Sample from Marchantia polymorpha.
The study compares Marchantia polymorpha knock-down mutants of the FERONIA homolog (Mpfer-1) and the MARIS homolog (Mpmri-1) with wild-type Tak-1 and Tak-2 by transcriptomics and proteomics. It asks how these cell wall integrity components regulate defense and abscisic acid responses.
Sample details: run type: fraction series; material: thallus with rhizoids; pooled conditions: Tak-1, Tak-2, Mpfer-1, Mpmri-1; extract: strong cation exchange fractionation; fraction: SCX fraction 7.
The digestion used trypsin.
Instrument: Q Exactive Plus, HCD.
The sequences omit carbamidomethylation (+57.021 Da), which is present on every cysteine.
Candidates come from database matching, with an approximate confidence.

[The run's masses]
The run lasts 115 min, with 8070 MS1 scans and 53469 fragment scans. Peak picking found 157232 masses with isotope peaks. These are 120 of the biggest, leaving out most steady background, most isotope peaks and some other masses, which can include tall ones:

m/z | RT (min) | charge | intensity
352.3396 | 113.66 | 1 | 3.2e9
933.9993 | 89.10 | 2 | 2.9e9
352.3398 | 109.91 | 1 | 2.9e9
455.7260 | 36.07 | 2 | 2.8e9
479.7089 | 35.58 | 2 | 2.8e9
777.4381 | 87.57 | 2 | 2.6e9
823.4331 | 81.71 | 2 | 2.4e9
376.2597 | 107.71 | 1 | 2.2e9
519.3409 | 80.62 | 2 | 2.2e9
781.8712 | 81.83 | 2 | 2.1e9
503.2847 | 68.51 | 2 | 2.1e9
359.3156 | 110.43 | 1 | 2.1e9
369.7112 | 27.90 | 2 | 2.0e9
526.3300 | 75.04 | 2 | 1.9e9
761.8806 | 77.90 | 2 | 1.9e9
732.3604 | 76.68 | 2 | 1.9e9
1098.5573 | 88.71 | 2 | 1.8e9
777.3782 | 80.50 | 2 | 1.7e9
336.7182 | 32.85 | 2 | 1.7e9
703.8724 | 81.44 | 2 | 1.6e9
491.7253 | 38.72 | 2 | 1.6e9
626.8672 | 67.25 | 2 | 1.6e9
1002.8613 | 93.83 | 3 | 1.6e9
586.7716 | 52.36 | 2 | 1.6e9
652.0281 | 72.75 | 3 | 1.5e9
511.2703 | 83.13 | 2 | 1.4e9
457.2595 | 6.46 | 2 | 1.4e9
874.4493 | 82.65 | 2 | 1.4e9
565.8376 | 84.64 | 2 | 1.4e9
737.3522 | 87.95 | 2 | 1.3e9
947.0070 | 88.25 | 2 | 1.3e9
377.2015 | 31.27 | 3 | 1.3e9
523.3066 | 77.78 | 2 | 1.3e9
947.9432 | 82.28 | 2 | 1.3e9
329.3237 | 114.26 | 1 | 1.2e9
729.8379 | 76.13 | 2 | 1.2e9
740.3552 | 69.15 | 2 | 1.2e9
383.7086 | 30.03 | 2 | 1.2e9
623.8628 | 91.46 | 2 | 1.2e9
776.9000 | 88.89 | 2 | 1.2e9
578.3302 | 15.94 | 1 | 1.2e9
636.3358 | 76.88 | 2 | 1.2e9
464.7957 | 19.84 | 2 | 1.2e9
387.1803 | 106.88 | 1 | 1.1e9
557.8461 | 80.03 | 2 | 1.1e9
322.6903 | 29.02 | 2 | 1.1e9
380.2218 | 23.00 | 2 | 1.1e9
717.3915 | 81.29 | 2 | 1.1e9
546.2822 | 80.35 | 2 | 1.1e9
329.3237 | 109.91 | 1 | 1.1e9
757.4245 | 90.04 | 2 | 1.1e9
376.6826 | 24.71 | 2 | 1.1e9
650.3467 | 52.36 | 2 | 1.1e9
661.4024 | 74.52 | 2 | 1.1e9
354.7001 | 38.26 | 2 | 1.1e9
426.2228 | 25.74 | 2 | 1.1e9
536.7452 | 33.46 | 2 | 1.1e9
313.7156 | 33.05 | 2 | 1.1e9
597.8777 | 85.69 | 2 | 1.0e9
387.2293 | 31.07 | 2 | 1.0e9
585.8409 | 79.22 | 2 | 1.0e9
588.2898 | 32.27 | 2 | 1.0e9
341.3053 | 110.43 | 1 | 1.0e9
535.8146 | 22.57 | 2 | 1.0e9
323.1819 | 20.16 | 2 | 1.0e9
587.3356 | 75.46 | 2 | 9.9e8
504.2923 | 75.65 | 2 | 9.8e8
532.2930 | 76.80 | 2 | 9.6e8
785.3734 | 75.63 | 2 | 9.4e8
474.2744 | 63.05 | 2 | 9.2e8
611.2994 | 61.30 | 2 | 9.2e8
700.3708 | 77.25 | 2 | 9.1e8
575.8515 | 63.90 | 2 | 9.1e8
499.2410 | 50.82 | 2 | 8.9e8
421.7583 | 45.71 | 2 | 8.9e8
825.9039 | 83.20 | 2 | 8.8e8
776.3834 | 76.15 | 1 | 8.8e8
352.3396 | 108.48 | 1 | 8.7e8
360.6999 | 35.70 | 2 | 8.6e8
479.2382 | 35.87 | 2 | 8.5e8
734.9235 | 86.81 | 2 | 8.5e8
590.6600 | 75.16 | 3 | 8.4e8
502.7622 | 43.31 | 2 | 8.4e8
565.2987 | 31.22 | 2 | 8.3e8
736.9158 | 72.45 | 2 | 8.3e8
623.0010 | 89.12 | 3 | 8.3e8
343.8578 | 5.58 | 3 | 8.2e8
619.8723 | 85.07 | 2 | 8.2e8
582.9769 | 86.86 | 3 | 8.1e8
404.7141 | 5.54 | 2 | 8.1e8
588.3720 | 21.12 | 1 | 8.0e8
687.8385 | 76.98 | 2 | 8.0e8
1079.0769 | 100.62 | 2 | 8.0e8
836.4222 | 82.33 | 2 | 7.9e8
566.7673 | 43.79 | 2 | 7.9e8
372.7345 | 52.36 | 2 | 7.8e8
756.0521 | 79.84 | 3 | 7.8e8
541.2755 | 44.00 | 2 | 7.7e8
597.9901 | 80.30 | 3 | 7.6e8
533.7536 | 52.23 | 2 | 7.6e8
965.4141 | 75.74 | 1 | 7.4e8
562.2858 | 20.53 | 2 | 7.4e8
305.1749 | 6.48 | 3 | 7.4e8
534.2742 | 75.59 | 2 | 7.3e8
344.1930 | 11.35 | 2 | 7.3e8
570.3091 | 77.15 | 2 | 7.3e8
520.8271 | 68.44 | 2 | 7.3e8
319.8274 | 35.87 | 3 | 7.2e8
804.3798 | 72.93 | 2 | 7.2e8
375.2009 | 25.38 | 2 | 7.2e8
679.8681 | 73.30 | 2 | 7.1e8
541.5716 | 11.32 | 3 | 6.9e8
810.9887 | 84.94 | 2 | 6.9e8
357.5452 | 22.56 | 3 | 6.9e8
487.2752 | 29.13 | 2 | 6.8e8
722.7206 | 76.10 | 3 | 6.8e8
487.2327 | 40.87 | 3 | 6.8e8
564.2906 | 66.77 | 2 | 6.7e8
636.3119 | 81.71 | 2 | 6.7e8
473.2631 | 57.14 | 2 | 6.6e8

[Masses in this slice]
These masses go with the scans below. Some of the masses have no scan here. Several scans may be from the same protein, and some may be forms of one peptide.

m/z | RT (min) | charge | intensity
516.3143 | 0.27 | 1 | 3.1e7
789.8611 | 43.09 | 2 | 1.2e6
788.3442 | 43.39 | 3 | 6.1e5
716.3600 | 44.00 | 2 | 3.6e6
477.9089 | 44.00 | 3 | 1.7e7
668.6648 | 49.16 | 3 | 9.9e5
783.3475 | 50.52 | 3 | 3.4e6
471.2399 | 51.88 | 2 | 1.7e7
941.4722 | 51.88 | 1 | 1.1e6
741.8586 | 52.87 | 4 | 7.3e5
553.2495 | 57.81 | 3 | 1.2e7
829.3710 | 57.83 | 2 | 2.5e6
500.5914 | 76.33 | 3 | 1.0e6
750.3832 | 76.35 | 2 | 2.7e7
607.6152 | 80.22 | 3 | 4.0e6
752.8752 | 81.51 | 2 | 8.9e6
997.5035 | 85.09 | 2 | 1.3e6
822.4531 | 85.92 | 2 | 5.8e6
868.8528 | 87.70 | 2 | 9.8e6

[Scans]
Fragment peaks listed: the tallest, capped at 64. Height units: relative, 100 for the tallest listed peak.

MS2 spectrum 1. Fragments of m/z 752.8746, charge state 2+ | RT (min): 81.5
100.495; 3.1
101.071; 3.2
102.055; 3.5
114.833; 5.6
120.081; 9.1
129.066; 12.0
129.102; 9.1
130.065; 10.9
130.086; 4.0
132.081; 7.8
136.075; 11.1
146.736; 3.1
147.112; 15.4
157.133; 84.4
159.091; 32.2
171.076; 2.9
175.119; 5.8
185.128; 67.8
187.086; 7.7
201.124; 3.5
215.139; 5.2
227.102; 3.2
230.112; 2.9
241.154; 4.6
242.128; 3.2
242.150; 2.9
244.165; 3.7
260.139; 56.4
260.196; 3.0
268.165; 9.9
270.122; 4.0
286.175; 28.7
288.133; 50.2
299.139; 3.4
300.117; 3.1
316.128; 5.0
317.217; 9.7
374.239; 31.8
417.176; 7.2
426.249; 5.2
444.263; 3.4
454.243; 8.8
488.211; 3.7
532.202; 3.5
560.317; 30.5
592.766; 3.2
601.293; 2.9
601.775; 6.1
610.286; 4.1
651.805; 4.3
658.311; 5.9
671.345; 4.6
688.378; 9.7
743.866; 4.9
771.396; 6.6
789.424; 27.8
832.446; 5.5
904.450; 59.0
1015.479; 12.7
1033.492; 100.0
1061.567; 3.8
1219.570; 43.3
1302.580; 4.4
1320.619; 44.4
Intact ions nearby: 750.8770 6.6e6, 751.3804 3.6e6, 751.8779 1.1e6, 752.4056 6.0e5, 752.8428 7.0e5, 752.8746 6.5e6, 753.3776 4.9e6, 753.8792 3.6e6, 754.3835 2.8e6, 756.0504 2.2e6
Top hit: AITWEDTQWGGLK
Estimated confidence: 99%
Fragment ions:
101.071	imm. Q
102.055	imm. E
129.102	y(1)-H2O
130.086	y(1)-NH3
147.112	y(1)
157.133	a(2)
159.091	imm. W
185.128	b(2)
215.139	int(IT)
230.112	int(TQ)
260.139	int(TW-CO)
260.196	y(2)
268.165	b(3)-H2O
270.122	int(TW-H2O)
286.175	b(3)
288.133	int(TW)
316.128	int(WE)
317.217	y(3)
374.239	y(4)
417.176	int(TWE)
454.243	b(4)-H2O
532.202	int(TWED)
560.317	y(5)
601.293	b(5)
601.775	y(10)-NH3++
610.286	y(10)++
651.805	y(11)-H2O++
671.345	y(6)-NH3
688.378	y(6)
743.866	precursor-H2O++
789.424	y(7)
904.450	y(8)
1015.479	y(9)-H2O
1033.492	y(9)
1219.570	y(10)
1320.619	y(11)

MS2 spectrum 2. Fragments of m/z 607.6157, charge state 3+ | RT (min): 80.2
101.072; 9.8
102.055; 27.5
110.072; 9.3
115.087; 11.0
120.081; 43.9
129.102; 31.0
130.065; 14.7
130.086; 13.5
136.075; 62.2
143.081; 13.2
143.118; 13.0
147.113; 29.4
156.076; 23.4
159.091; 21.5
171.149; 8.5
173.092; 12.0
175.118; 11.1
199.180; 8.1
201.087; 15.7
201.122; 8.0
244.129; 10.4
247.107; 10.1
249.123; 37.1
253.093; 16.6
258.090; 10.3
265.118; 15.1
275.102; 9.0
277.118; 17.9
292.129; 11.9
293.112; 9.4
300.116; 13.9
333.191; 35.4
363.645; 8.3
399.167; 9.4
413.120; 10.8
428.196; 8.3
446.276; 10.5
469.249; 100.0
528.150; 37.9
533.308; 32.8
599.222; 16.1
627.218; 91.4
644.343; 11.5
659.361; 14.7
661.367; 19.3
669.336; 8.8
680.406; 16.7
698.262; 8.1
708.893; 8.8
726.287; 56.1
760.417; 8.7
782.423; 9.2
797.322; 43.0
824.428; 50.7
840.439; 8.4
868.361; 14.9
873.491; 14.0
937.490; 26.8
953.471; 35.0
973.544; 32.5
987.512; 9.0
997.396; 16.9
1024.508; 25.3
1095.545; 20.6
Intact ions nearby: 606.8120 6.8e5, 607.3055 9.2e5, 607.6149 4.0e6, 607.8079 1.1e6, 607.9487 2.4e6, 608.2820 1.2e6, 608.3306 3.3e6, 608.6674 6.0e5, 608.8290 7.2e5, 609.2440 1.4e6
Top hit: DHCDVVAAEYQSLWK
Estimated confidence: 99%
Fragment ions:
101.072	imm. Q
102.055	imm. E
110.072	imm. H
115.087	int(AA-CO)
129.102	y(1)-H2O
130.086	y(1)-NH3
136.075	imm. Y
143.081	int(AA)
147.113	y(1)
159.091	imm. W
173.092	int(AE-CO)
201.087	int(AE)
201.122	int(SL)
253.093	b(2)
265.118	int(EY-CO)
275.102	int(EY-H2O)
292.129	int(YQ)
293.112	int(EY)
333.191	y(2)
363.645	b(6)++
399.167	b(7)++
413.120	b(3)
446.276	y(3)
528.150	b(4)
533.308	y(4)
599.222	a(5)
627.218	b(5)
644.343	y(5)-NH3
661.367	y(5)
726.287	b(6)
797.322	b(7)
824.428	y(6)
868.361	b(8)
953.471	y(7)
997.396	b(9)
1024.508	y(8)
1095.545	y(9)

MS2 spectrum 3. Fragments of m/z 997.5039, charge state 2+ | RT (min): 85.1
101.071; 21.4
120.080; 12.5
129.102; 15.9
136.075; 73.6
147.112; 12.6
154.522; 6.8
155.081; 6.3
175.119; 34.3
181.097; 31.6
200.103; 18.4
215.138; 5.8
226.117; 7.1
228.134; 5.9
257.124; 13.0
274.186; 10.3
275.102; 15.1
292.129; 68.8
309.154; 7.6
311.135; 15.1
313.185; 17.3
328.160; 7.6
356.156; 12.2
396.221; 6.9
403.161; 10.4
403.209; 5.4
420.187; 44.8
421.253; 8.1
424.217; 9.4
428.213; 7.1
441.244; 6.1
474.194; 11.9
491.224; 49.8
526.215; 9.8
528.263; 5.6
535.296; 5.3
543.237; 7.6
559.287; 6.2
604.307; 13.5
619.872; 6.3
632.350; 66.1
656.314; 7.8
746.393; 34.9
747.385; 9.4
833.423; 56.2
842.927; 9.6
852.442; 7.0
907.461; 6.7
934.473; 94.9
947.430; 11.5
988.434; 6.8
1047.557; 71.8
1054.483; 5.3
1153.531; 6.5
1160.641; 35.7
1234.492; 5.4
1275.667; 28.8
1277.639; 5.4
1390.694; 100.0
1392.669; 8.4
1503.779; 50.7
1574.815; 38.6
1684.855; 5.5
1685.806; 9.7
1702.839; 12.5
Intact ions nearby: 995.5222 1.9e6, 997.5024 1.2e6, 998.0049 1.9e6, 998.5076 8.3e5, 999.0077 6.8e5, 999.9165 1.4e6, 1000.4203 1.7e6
Top hit: YQQAIDDLLTSNPNFVR
Estimated confidence: 99%
Fragment ions:
101.071	imm. Q
120.080	imm. F
136.075	imm. Y
175.119	y(1)
200.103	int(QA)
215.138	int(LT)
257.124	int(QQ)
274.186	y(2)
275.102	b(2)-NH3
292.129	b(2)
313.185	int(QAI)
328.160	int(QQA)
403.161	b(3)-NH3
420.187	b(3)
421.253	y(3)
428.213	int(QAID)
441.244	int(QQAI)
474.194	b(4)-NH3
491.224	b(4)
535.296	y(4)
604.307	b(5)
632.350	y(5)
746.393	y(6)
833.423	y(7)
842.927	y(15)-H2O++
907.461	y(16)-NH3++
934.473	y(8)
1047.557	y(9)
1160.641	y(10)
1275.667	y(11)
1390.694	y(12)
1503.779	y(13)
1574.815	y(14)
1684.855	y(15)-H2O

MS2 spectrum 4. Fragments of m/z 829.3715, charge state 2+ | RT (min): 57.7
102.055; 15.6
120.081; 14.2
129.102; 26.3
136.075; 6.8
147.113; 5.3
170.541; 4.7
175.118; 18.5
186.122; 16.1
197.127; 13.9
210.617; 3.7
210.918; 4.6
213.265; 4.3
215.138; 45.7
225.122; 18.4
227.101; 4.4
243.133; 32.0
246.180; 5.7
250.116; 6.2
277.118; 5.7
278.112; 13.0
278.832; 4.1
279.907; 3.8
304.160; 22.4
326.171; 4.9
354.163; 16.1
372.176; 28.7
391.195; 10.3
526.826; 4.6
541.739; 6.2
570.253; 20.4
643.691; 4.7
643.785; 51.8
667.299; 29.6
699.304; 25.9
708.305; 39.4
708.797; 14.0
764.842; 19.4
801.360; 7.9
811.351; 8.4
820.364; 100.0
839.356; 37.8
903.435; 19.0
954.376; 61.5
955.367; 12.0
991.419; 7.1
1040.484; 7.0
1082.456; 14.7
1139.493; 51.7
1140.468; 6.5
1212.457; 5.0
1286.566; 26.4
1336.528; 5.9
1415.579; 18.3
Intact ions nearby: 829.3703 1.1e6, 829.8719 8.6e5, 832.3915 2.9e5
Top hit: EIEFGKDGDFSEER
Estimated confidence: 99%
Fragment ions:
102.055	a(1)
120.081	imm. F
175.118	y(1)
186.122	int(GK)
215.138	a(2)
225.122	b(2)-H2O
243.133	b(2)
277.118	int(EF)
304.160	y(2)
354.163	b(3)-H2O
372.176	b(3)
541.739	y(9)++
570.253	y(10)++
643.785	y(11)++
667.299	y(5)
699.304	y(12)-H2O++
708.305	y(12)++
764.842	y(13)++
820.364	precursor-H2O++
839.356	y(7)
954.376	y(8)
1139.493	y(10)
1286.566	y(11)

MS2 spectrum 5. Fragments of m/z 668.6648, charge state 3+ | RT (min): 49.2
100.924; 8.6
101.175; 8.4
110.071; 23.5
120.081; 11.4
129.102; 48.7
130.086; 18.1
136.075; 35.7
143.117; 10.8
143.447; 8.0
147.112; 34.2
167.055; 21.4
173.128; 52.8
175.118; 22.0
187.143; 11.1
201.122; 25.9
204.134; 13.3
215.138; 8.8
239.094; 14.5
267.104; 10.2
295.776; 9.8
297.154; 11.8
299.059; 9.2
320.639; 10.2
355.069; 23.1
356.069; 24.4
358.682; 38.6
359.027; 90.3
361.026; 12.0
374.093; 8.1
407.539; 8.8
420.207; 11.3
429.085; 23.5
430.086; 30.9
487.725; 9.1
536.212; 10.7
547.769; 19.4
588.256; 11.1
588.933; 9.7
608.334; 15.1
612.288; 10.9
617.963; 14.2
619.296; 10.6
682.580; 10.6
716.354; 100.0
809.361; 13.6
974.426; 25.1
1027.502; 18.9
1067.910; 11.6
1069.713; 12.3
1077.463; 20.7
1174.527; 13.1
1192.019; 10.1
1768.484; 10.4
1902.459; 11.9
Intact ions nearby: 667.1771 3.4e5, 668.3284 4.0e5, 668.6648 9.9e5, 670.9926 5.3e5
Top hit: TVLRPESEDM(ox)LPAQASDK with an M+1 precursor
Estimated confidence: 90%
Fragment ions:
129.102	y(1)-H2O
130.086	y(1)-NH3
147.112	y(1)
173.128	a(2)
201.122	b(2)
297.154	int(PAQ)
358.682	y(7)++
420.207	y(4)
619.296	y(6)
716.354	y(7)
1027.502	b(9)
1174.527	b(10)

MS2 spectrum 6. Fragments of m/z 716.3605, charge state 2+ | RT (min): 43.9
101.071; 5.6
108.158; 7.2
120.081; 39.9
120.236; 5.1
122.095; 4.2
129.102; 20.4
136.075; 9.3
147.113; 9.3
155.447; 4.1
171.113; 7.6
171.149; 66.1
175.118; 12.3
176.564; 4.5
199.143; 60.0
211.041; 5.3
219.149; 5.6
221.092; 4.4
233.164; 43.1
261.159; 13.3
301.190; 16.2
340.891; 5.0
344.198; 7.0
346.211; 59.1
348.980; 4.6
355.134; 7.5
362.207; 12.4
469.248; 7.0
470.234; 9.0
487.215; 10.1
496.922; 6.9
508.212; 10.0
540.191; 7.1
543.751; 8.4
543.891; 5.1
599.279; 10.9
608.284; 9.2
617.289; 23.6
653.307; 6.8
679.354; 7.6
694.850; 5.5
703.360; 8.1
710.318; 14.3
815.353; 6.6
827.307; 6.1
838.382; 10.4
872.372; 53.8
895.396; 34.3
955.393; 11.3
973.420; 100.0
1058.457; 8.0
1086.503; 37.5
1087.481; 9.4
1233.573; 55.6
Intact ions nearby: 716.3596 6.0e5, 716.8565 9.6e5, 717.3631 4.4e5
Top hit: VVFITGTDEHGEK
Estimated confidence: 99%
Fragment ions:
120.081	imm. F
129.102	y(1)-H2O
147.113	y(1)
171.149	a(2)
199.143	b(2)
233.164	int(FI-CO)
261.159	int(FI)
344.198	int(FIT-H2O)
346.211	b(3)
362.207	int(FIT)
470.234	y(4)
487.215	y(9)++
543.751	y(10)++
599.279	y(5)
608.284	y(11)-H2O++
617.289	y(11)++
815.353	y(7)
872.372	y(8)
973.420	y(9)
1086.503	y(10)
1233.573	y(11)

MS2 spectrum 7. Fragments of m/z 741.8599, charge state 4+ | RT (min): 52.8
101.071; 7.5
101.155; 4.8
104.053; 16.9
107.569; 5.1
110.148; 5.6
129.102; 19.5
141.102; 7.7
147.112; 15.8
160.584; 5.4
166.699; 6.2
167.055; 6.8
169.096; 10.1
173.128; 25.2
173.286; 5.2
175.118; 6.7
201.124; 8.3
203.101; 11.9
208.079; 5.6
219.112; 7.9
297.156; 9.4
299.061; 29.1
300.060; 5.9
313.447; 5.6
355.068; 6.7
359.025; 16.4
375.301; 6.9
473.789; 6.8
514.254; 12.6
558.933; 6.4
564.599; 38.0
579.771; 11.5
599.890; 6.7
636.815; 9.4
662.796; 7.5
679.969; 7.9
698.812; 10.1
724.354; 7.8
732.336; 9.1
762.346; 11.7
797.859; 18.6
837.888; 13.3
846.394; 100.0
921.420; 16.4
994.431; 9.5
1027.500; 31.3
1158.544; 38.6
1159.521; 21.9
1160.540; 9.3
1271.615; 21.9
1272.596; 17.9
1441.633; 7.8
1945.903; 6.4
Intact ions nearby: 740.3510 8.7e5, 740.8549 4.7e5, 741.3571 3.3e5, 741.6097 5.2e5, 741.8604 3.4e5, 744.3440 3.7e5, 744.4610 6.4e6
Top hit: TVLRPESEDMLPAQASDKGTSESQNGSK with an M+2 precursor
Estimated confidence: 90%
Fragment ions:
101.071	imm. Q
104.053	imm. M
129.102	y(1)-H2O
141.102	int(PA-CO)
147.112	y(1)
169.096	int(PA)
173.128	a(2)
201.124	b(2)
297.156	int(PAQ)
514.254	b(9)++
564.599	y(17)+++
579.771	b(10)++
662.796	y(13)++
762.346	y(15)++
797.859	y(16)++
837.888	y(17)-NH3++
846.394	y(17)++
921.420	y(26)+++
994.431	y(10)
1027.500	b(9)
1158.544	b(10)
1271.615	b(11)

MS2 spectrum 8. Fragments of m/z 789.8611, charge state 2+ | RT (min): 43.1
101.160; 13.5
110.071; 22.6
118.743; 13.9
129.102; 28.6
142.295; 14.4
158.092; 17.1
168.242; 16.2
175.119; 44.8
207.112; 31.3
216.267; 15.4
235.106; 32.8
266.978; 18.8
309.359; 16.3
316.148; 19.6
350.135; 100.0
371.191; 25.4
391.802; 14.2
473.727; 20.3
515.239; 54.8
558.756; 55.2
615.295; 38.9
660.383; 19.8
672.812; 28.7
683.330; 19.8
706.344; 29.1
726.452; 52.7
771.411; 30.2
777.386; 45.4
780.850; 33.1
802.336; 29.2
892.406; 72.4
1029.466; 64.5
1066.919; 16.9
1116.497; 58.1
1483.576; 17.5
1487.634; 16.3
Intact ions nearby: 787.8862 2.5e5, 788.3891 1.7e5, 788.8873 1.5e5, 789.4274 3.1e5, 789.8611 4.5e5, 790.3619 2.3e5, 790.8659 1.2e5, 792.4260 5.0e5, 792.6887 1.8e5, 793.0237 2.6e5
Top hit: SFDLSHDATSANASR
Estimated confidence: 99%
Fragment ions:
110.071	imm. H
158.092	y(1)-NH3
175.119	y(1)
207.112	a(2)
235.106	b(2)
316.148	int(DLS)
350.135	b(3)
515.239	y(10)++
558.756	y(11)++
615.295	y(12)++
672.812	y(13)++
706.344	y(7)
777.386	y(8)
780.850	precursor-H2O++
802.336	b(7)
892.406	y(9)
1029.466	y(10)
1116.497	y(11)

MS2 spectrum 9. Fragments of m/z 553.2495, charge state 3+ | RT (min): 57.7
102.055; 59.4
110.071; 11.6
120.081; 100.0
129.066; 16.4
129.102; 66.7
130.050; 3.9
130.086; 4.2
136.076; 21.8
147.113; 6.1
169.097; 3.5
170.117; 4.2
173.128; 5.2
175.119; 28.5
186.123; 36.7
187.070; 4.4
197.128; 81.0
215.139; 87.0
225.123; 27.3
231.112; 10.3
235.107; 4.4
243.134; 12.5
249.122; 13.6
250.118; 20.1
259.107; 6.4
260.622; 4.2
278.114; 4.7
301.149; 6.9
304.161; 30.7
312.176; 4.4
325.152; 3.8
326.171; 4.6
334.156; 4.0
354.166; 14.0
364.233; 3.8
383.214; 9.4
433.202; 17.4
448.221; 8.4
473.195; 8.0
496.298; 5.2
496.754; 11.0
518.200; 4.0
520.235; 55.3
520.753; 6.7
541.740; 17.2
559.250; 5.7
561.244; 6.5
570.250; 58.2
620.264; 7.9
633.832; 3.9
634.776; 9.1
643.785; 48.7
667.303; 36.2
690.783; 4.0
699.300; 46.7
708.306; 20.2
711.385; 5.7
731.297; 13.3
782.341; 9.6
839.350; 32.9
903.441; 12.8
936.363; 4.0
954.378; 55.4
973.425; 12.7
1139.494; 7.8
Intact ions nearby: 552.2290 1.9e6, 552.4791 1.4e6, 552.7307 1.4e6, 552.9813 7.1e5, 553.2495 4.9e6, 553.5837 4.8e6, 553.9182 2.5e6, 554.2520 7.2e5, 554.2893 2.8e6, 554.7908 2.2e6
The same neutral mass as scan 4, at another charge and at about the same time. Recurring here: scan 4's y(5), y(7), y(8), y(9)++, y(10), y(10)++, y(11)++ and y(12)++.
Top hit: EIEFGKDGDFSEER
Estimated confidence: 99%
Fragment ions:
102.055	a(1)
120.081	imm. F
175.119	y(1)
186.123	int(GK)
215.139	a(2)
225.123	b(2)-H2O
235.107	int(FS)
243.134	b(2)
260.622	y(4)++
301.149	int(GKD)
304.161	y(2)
325.152	y(5)-H2O++
334.156	y(5)++
354.166	b(3)-H2O
433.202	y(3)
448.221	int(FGKD)
520.235	y(4)
541.740	y(9)++
561.244	b(10)-NH3++
570.250	y(10)++
634.776	y(11)-H2O++
643.785	y(11)++
667.303	y(5)
699.300	y(12)-H2O++
708.306	y(12)++
839.350	y(7)
936.363	y(8)-H2O
954.378	y(8)
973.425	b(9)-H2O
1139.494	y(10)

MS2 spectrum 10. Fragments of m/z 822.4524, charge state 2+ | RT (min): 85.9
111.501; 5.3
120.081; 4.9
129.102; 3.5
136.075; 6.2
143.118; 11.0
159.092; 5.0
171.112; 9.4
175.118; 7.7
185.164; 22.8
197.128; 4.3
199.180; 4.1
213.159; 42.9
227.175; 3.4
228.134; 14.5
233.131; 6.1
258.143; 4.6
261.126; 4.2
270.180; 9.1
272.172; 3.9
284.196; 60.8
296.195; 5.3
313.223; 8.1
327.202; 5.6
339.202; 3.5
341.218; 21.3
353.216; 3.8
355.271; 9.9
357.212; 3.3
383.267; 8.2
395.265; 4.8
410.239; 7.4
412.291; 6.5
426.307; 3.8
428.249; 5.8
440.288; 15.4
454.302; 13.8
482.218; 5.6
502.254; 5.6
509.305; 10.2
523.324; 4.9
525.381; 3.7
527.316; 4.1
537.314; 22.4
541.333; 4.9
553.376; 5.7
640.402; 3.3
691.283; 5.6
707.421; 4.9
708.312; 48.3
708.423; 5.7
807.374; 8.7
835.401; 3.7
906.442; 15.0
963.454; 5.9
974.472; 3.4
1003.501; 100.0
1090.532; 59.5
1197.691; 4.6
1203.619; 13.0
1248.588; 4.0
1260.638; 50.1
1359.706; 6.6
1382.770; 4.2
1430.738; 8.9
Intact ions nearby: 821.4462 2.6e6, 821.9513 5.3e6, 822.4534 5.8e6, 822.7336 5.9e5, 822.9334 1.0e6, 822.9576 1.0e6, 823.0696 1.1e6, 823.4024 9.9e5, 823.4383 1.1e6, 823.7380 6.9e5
Top hit: IVAVGLSPVVPEFCR with an M+1 precursor
Estimated confidence: 99%
Fragment ions:
120.081	imm. F
143.118	int(VA-CO)
171.112	int(VA)
175.118	y(1)
185.164	a(2)
197.128	int(PV)
213.159	b(2)
228.134	int(AVG)
258.143	int(GLS)
270.180	int(VAV)
284.196	b(3)
296.195	int(PVV)
327.202	int(VAVG)
341.218	int(AVGL)
355.271	a(4)
357.212	int(VGLS)
383.267	b(4)
412.291	a(5)
440.288	b(5)
482.218	y(3)
502.254	y(8)++
553.376	b(6)
640.402	b(7)
691.283	y(5)-NH3
708.312	y(5)
807.374	y(6)
906.442	y(7)
1003.501	y(8)
1090.532	y(9)
1203.619	y(10)
1260.638	y(11)
1359.706	y(12)
1430.738	y(13)

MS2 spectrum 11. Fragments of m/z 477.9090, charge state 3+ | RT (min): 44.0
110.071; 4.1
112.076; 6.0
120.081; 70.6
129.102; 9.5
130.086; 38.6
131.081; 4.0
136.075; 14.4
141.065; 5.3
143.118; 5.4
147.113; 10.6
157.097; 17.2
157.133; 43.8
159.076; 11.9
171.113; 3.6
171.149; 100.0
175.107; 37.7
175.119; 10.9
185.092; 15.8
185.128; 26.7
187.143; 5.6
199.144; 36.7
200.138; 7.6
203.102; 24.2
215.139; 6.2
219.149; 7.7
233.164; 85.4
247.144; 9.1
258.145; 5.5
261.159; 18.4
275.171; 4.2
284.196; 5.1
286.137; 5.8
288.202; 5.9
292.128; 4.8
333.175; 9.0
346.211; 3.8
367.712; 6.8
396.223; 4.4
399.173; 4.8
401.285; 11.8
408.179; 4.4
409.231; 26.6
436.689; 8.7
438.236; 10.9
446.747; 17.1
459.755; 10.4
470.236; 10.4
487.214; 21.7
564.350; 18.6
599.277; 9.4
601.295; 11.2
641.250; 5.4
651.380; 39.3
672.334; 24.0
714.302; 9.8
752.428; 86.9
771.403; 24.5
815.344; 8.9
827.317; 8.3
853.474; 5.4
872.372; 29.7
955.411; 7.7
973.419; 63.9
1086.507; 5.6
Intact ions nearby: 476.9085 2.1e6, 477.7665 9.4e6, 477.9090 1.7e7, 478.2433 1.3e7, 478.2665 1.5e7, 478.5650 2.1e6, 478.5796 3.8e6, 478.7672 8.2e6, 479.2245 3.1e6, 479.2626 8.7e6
The same neutral mass as scan 6, at another charge and at about the same time. Shared peaks include that scan's y(1), y(4), y(5), y(7), y(8), y(9), y(9)++ and y(10).
Top hit: VVFITGTDEHGEK
Estimated confidence: 99%
Fragment ions:
110.071	imm. H
120.081	imm. F
129.102	y(1)-H2O
130.086	y(1)-NH3
147.113	y(1)
171.149	a(2)
199.144	b(2)
258.145	y(2)-H2O
333.175	y(3)
346.211	b(3)
399.173	y(7)-H2O++
408.179	y(7)++
436.689	y(8)++
470.236	y(4)
487.214	y(9)++
599.277	y(5)
714.302	y(6)
815.344	y(7)
872.372	y(8)
955.411	y(9)-H2O
973.419	y(9)
1086.507	y(10)
Apparently also in the isolation window: ALVAYYQK (2+, m/z 478.27): b(2) 185.128, y(2) 275.171, b(3) 284.196, y(3) 438.236, y(4) 601.295, y(5) 672.334, y(6) 771.403

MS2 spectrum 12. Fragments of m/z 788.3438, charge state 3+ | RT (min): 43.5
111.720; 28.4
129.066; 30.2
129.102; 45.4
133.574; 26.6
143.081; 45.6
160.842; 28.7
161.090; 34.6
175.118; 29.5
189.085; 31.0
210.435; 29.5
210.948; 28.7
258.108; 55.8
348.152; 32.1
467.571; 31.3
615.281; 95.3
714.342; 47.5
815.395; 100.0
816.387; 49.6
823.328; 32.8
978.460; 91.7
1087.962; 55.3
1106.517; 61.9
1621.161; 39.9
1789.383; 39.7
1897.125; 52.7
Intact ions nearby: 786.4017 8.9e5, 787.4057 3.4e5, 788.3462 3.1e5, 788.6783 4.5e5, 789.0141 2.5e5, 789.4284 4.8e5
Top hit: STSGEQQGYM(ox)TAQYTVSSEHR
Estimated confidence: 90%
Fragment ions:
161.090	a(2)
175.118	y(1)
189.085	b(2)
258.108	b(3)-H2O
615.281	y(5)
714.342	y(6)
815.395	y(7)
978.460	y(8)
1087.962	y(19)++
1106.517	y(9)

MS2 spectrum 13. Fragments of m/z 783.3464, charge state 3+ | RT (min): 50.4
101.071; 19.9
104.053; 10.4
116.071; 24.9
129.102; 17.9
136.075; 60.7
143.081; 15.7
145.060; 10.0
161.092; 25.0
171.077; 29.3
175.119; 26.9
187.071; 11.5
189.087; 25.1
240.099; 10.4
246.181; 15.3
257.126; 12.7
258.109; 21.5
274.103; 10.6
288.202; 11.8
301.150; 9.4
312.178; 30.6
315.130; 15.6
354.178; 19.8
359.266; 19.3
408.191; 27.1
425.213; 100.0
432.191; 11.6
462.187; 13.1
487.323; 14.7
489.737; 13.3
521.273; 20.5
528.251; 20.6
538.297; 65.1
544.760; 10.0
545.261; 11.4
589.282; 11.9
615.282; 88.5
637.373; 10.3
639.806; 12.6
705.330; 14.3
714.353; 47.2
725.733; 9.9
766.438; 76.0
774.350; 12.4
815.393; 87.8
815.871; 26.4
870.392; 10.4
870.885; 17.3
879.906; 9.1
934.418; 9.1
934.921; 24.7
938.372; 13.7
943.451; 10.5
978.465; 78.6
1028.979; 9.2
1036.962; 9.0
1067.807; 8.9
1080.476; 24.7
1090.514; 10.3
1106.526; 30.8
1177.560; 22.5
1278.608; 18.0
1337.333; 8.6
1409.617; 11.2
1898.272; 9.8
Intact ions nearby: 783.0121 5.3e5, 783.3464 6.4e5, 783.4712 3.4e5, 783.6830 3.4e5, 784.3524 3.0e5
Top hit: STSGEQQGYMTAQYTVSSEHR with an M+1 precursor
Estimated confidence: 60%
Other contenders: STSGEQQ(deam)GYMTAQYTVSSEHR, 30%; STSGEQ(deam)QGYMTAQYTVSSEHR, 5%
Fragment ions, assuming the first:
101.071	imm. Q
104.053	imm. M
136.075	imm. Y
145.060	int(SG)
161.092	a(2)
171.077	b(2)-H2O
175.119	y(1)
187.071	int(GE)
189.087	b(2)
257.126	int(QQ)
258.109	b(3)-H2O
274.103	int(SGE)
301.150	int(TAQ)
312.178	y(2)
315.130	b(4)-H2O
432.191	int(MTAQ)
462.187	b(5)
489.737	y(8)++
528.251	y(4)
544.760	y(9)-H2O++
545.261	y(9)-NH3++
589.282	y(10)++
615.282	y(5)
639.806	y(11)++
705.330	y(12)++
714.353	y(6)
815.393	y(7)
870.392	y(15)-H2O++
870.885	y(15)-NH3++
934.418	y(16)-H2O++
934.921	y(16)-NH3++
938.372	b(9)
978.465	y(8)
1106.526	y(9)
1177.560	y(10)
1278.608	y(11)

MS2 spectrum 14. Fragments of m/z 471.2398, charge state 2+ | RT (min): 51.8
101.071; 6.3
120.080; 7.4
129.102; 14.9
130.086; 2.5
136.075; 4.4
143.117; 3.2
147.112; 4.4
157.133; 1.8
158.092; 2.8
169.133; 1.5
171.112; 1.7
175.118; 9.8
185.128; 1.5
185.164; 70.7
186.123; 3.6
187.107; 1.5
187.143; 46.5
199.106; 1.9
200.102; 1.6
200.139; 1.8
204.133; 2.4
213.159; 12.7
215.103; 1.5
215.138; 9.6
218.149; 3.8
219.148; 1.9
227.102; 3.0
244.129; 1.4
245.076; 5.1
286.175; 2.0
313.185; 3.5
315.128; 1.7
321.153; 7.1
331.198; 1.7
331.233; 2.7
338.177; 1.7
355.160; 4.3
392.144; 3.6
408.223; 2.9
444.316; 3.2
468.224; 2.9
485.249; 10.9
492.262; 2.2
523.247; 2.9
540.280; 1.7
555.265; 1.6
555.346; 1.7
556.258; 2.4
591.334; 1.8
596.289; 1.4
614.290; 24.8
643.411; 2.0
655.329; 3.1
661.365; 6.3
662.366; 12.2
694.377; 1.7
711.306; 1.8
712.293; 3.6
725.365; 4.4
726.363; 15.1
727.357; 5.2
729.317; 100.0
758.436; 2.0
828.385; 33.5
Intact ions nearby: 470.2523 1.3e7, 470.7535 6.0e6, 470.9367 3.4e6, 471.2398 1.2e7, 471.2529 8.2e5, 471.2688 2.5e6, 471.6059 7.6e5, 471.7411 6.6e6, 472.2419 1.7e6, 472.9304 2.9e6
Top hit: IVDEFYR
Estimated confidence: 99%
Fragment ions:
120.080	imm. F
136.075	imm. Y
158.092	y(1)-NH3
175.118	y(1)
185.164	a(2)
187.107	int(VD-CO)
213.159	b(2)
215.103	int(VD)
245.076	int(DE)
321.153	y(2)-NH3
338.177	y(2)
392.144	int(DEF)
468.224	y(3)-NH3
485.249	y(3)
614.290	y(4)
711.306	y(5)-H2O
712.293	y(5)-NH3
729.317	y(5)
828.385	y(6)
Apparently also in the isolation window: GKPEQLDAQILAK (3+, m/z 470.94): y(1) 147.112, b(2) 186.123, y(2) 218.149, y(3) 331.233, y(4) 444.316, y(6) 643.411, y(7) 758.436

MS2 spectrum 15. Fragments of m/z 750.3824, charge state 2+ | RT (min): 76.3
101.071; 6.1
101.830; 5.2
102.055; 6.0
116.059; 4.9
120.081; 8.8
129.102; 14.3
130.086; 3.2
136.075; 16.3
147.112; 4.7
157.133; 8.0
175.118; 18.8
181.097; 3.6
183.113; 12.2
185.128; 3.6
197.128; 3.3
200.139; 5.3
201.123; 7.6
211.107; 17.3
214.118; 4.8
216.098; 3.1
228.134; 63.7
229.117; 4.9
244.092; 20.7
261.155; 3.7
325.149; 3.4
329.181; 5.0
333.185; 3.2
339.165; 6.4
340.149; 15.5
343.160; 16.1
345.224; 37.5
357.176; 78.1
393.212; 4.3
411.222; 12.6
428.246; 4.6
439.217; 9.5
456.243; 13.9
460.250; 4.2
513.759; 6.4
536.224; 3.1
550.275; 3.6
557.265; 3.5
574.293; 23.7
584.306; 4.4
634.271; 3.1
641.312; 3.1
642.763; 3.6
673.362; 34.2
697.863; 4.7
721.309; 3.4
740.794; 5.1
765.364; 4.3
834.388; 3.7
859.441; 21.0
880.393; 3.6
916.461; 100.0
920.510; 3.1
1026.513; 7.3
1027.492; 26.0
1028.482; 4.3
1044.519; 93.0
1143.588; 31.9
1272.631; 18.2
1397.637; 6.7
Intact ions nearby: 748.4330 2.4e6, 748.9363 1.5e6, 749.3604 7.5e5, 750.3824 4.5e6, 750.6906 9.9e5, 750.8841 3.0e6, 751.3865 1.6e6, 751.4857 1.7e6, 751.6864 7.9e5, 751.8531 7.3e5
Top hit: LNEVQGWVNDGLR
Estimated confidence: 99%
Fragment ions:
101.071	imm. Q
102.055	imm. E
175.118	y(1)
200.139	a(2)
201.123	int(EV-CO)
211.107	b(2)-NH3
214.118	int(VN)
216.098	int(NE-CO)
228.134	b(2)
229.117	int(EV)
244.092	int(NE)
325.149	int(NEV-H2O)
329.181	a(3)
339.165	b(3)-H2O
340.149	b(3)-NH3
343.160	int(NEV)
345.224	y(3)
357.176	b(3)
428.246	a(4)
439.217	b(4)-NH3
456.243	b(4)
460.250	y(4)
513.759	y(9)-H2O++
557.265	y(5)-NH3
574.293	y(5)
584.306	b(5)
673.362	y(6)
859.441	y(7)
916.461	y(8)
1026.513	y(9)-H2O
1027.492	y(9)-NH3
1044.519	y(9)
1143.588	y(10)
1272.631	y(11)

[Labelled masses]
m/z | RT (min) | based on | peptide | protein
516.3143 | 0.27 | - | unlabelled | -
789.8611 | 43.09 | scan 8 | SFDLSHDATSANASR | Uncharacterized protein (A0A176W8E3)
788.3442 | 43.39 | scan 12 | STSGEQQGYM(ox)TAQYTVSSEHR | Uncharacterized protein (A0A176W8E3)
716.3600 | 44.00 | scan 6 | VVFITGTDEHGEK | methionine--tRNA ligase (A0A176W0G5)
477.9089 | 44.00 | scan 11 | VVFITGTDEHGEK | methionine--tRNA ligase (A0A176W0G5)
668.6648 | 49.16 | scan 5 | TVLRPESEDM(ox)LPAQASDK with an M+1 precursor | Uncharacterized protein (A0A176W8E3)
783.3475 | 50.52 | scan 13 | STSGEQQGYMTAQYTVSSEHR with an M+1 precursor (uncertain) | Uncharacterized protein (A0A176W8E3)
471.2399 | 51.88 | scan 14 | IVDEFYR | methionine--tRNA ligase (A0A176W0G5)
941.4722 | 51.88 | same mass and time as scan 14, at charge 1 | IVDEFYR | methionine--tRNA ligase (A0A176W0G5)
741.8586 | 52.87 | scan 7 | TVLRPESEDMLPAQASDKGTSESQNGSK with an M+2 precursor | Uncharacterized protein (A0A176W8E3)
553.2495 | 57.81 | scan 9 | EIEFGKDGDFSEER | methionine--tRNA ligase (A0A176W0G5)
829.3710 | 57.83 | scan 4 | EIEFGKDGDFSEER | methionine--tRNA ligase (A0A176W0G5)
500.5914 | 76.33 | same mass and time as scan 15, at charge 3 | LNEVQGWVNDGLR | methionine--tRNA ligase (A0A176W0G5)
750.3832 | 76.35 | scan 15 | LNEVQGWVNDGLR | methionine--tRNA ligase (A0A176W0G5)
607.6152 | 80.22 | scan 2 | DHCDVVAAEYQSLWK | methionine--tRNA ligase (A0A176W0G5)
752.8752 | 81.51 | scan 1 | AITWEDTQWGGLK | methionine--tRNA ligase (A0A176W0G5)
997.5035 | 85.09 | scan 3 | YQQAIDDLLTSNPNFVR | methionine--tRNA ligase (A0A176W0G5)
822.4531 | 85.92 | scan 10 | IVAVGLSPVVPEFCR with an M+1 precursor | methionine--tRNA ligase (A0A176W0G5)
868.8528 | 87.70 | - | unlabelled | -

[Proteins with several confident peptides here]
- Scans 1, 2, 3, 4, 6, 9, 10, 11, 14 and 15: 8 peptides of methionine--tRNA ligase (AXG93_4022s1150, A0A176W0G5). These scans cover residues 185-197, 211-225, 245-251, 309-325, 330-342, 472-485, 600-614 and 629-641 of its 692 residues.
- Scans 5, 7, 8, 12 and 13: 4 peptides of Uncharacterized protein (AXG93_1617s1170, A0A176W8E3). These scans cover residues 369-396, 640-654 and 1052-1072 of its 1155 residues.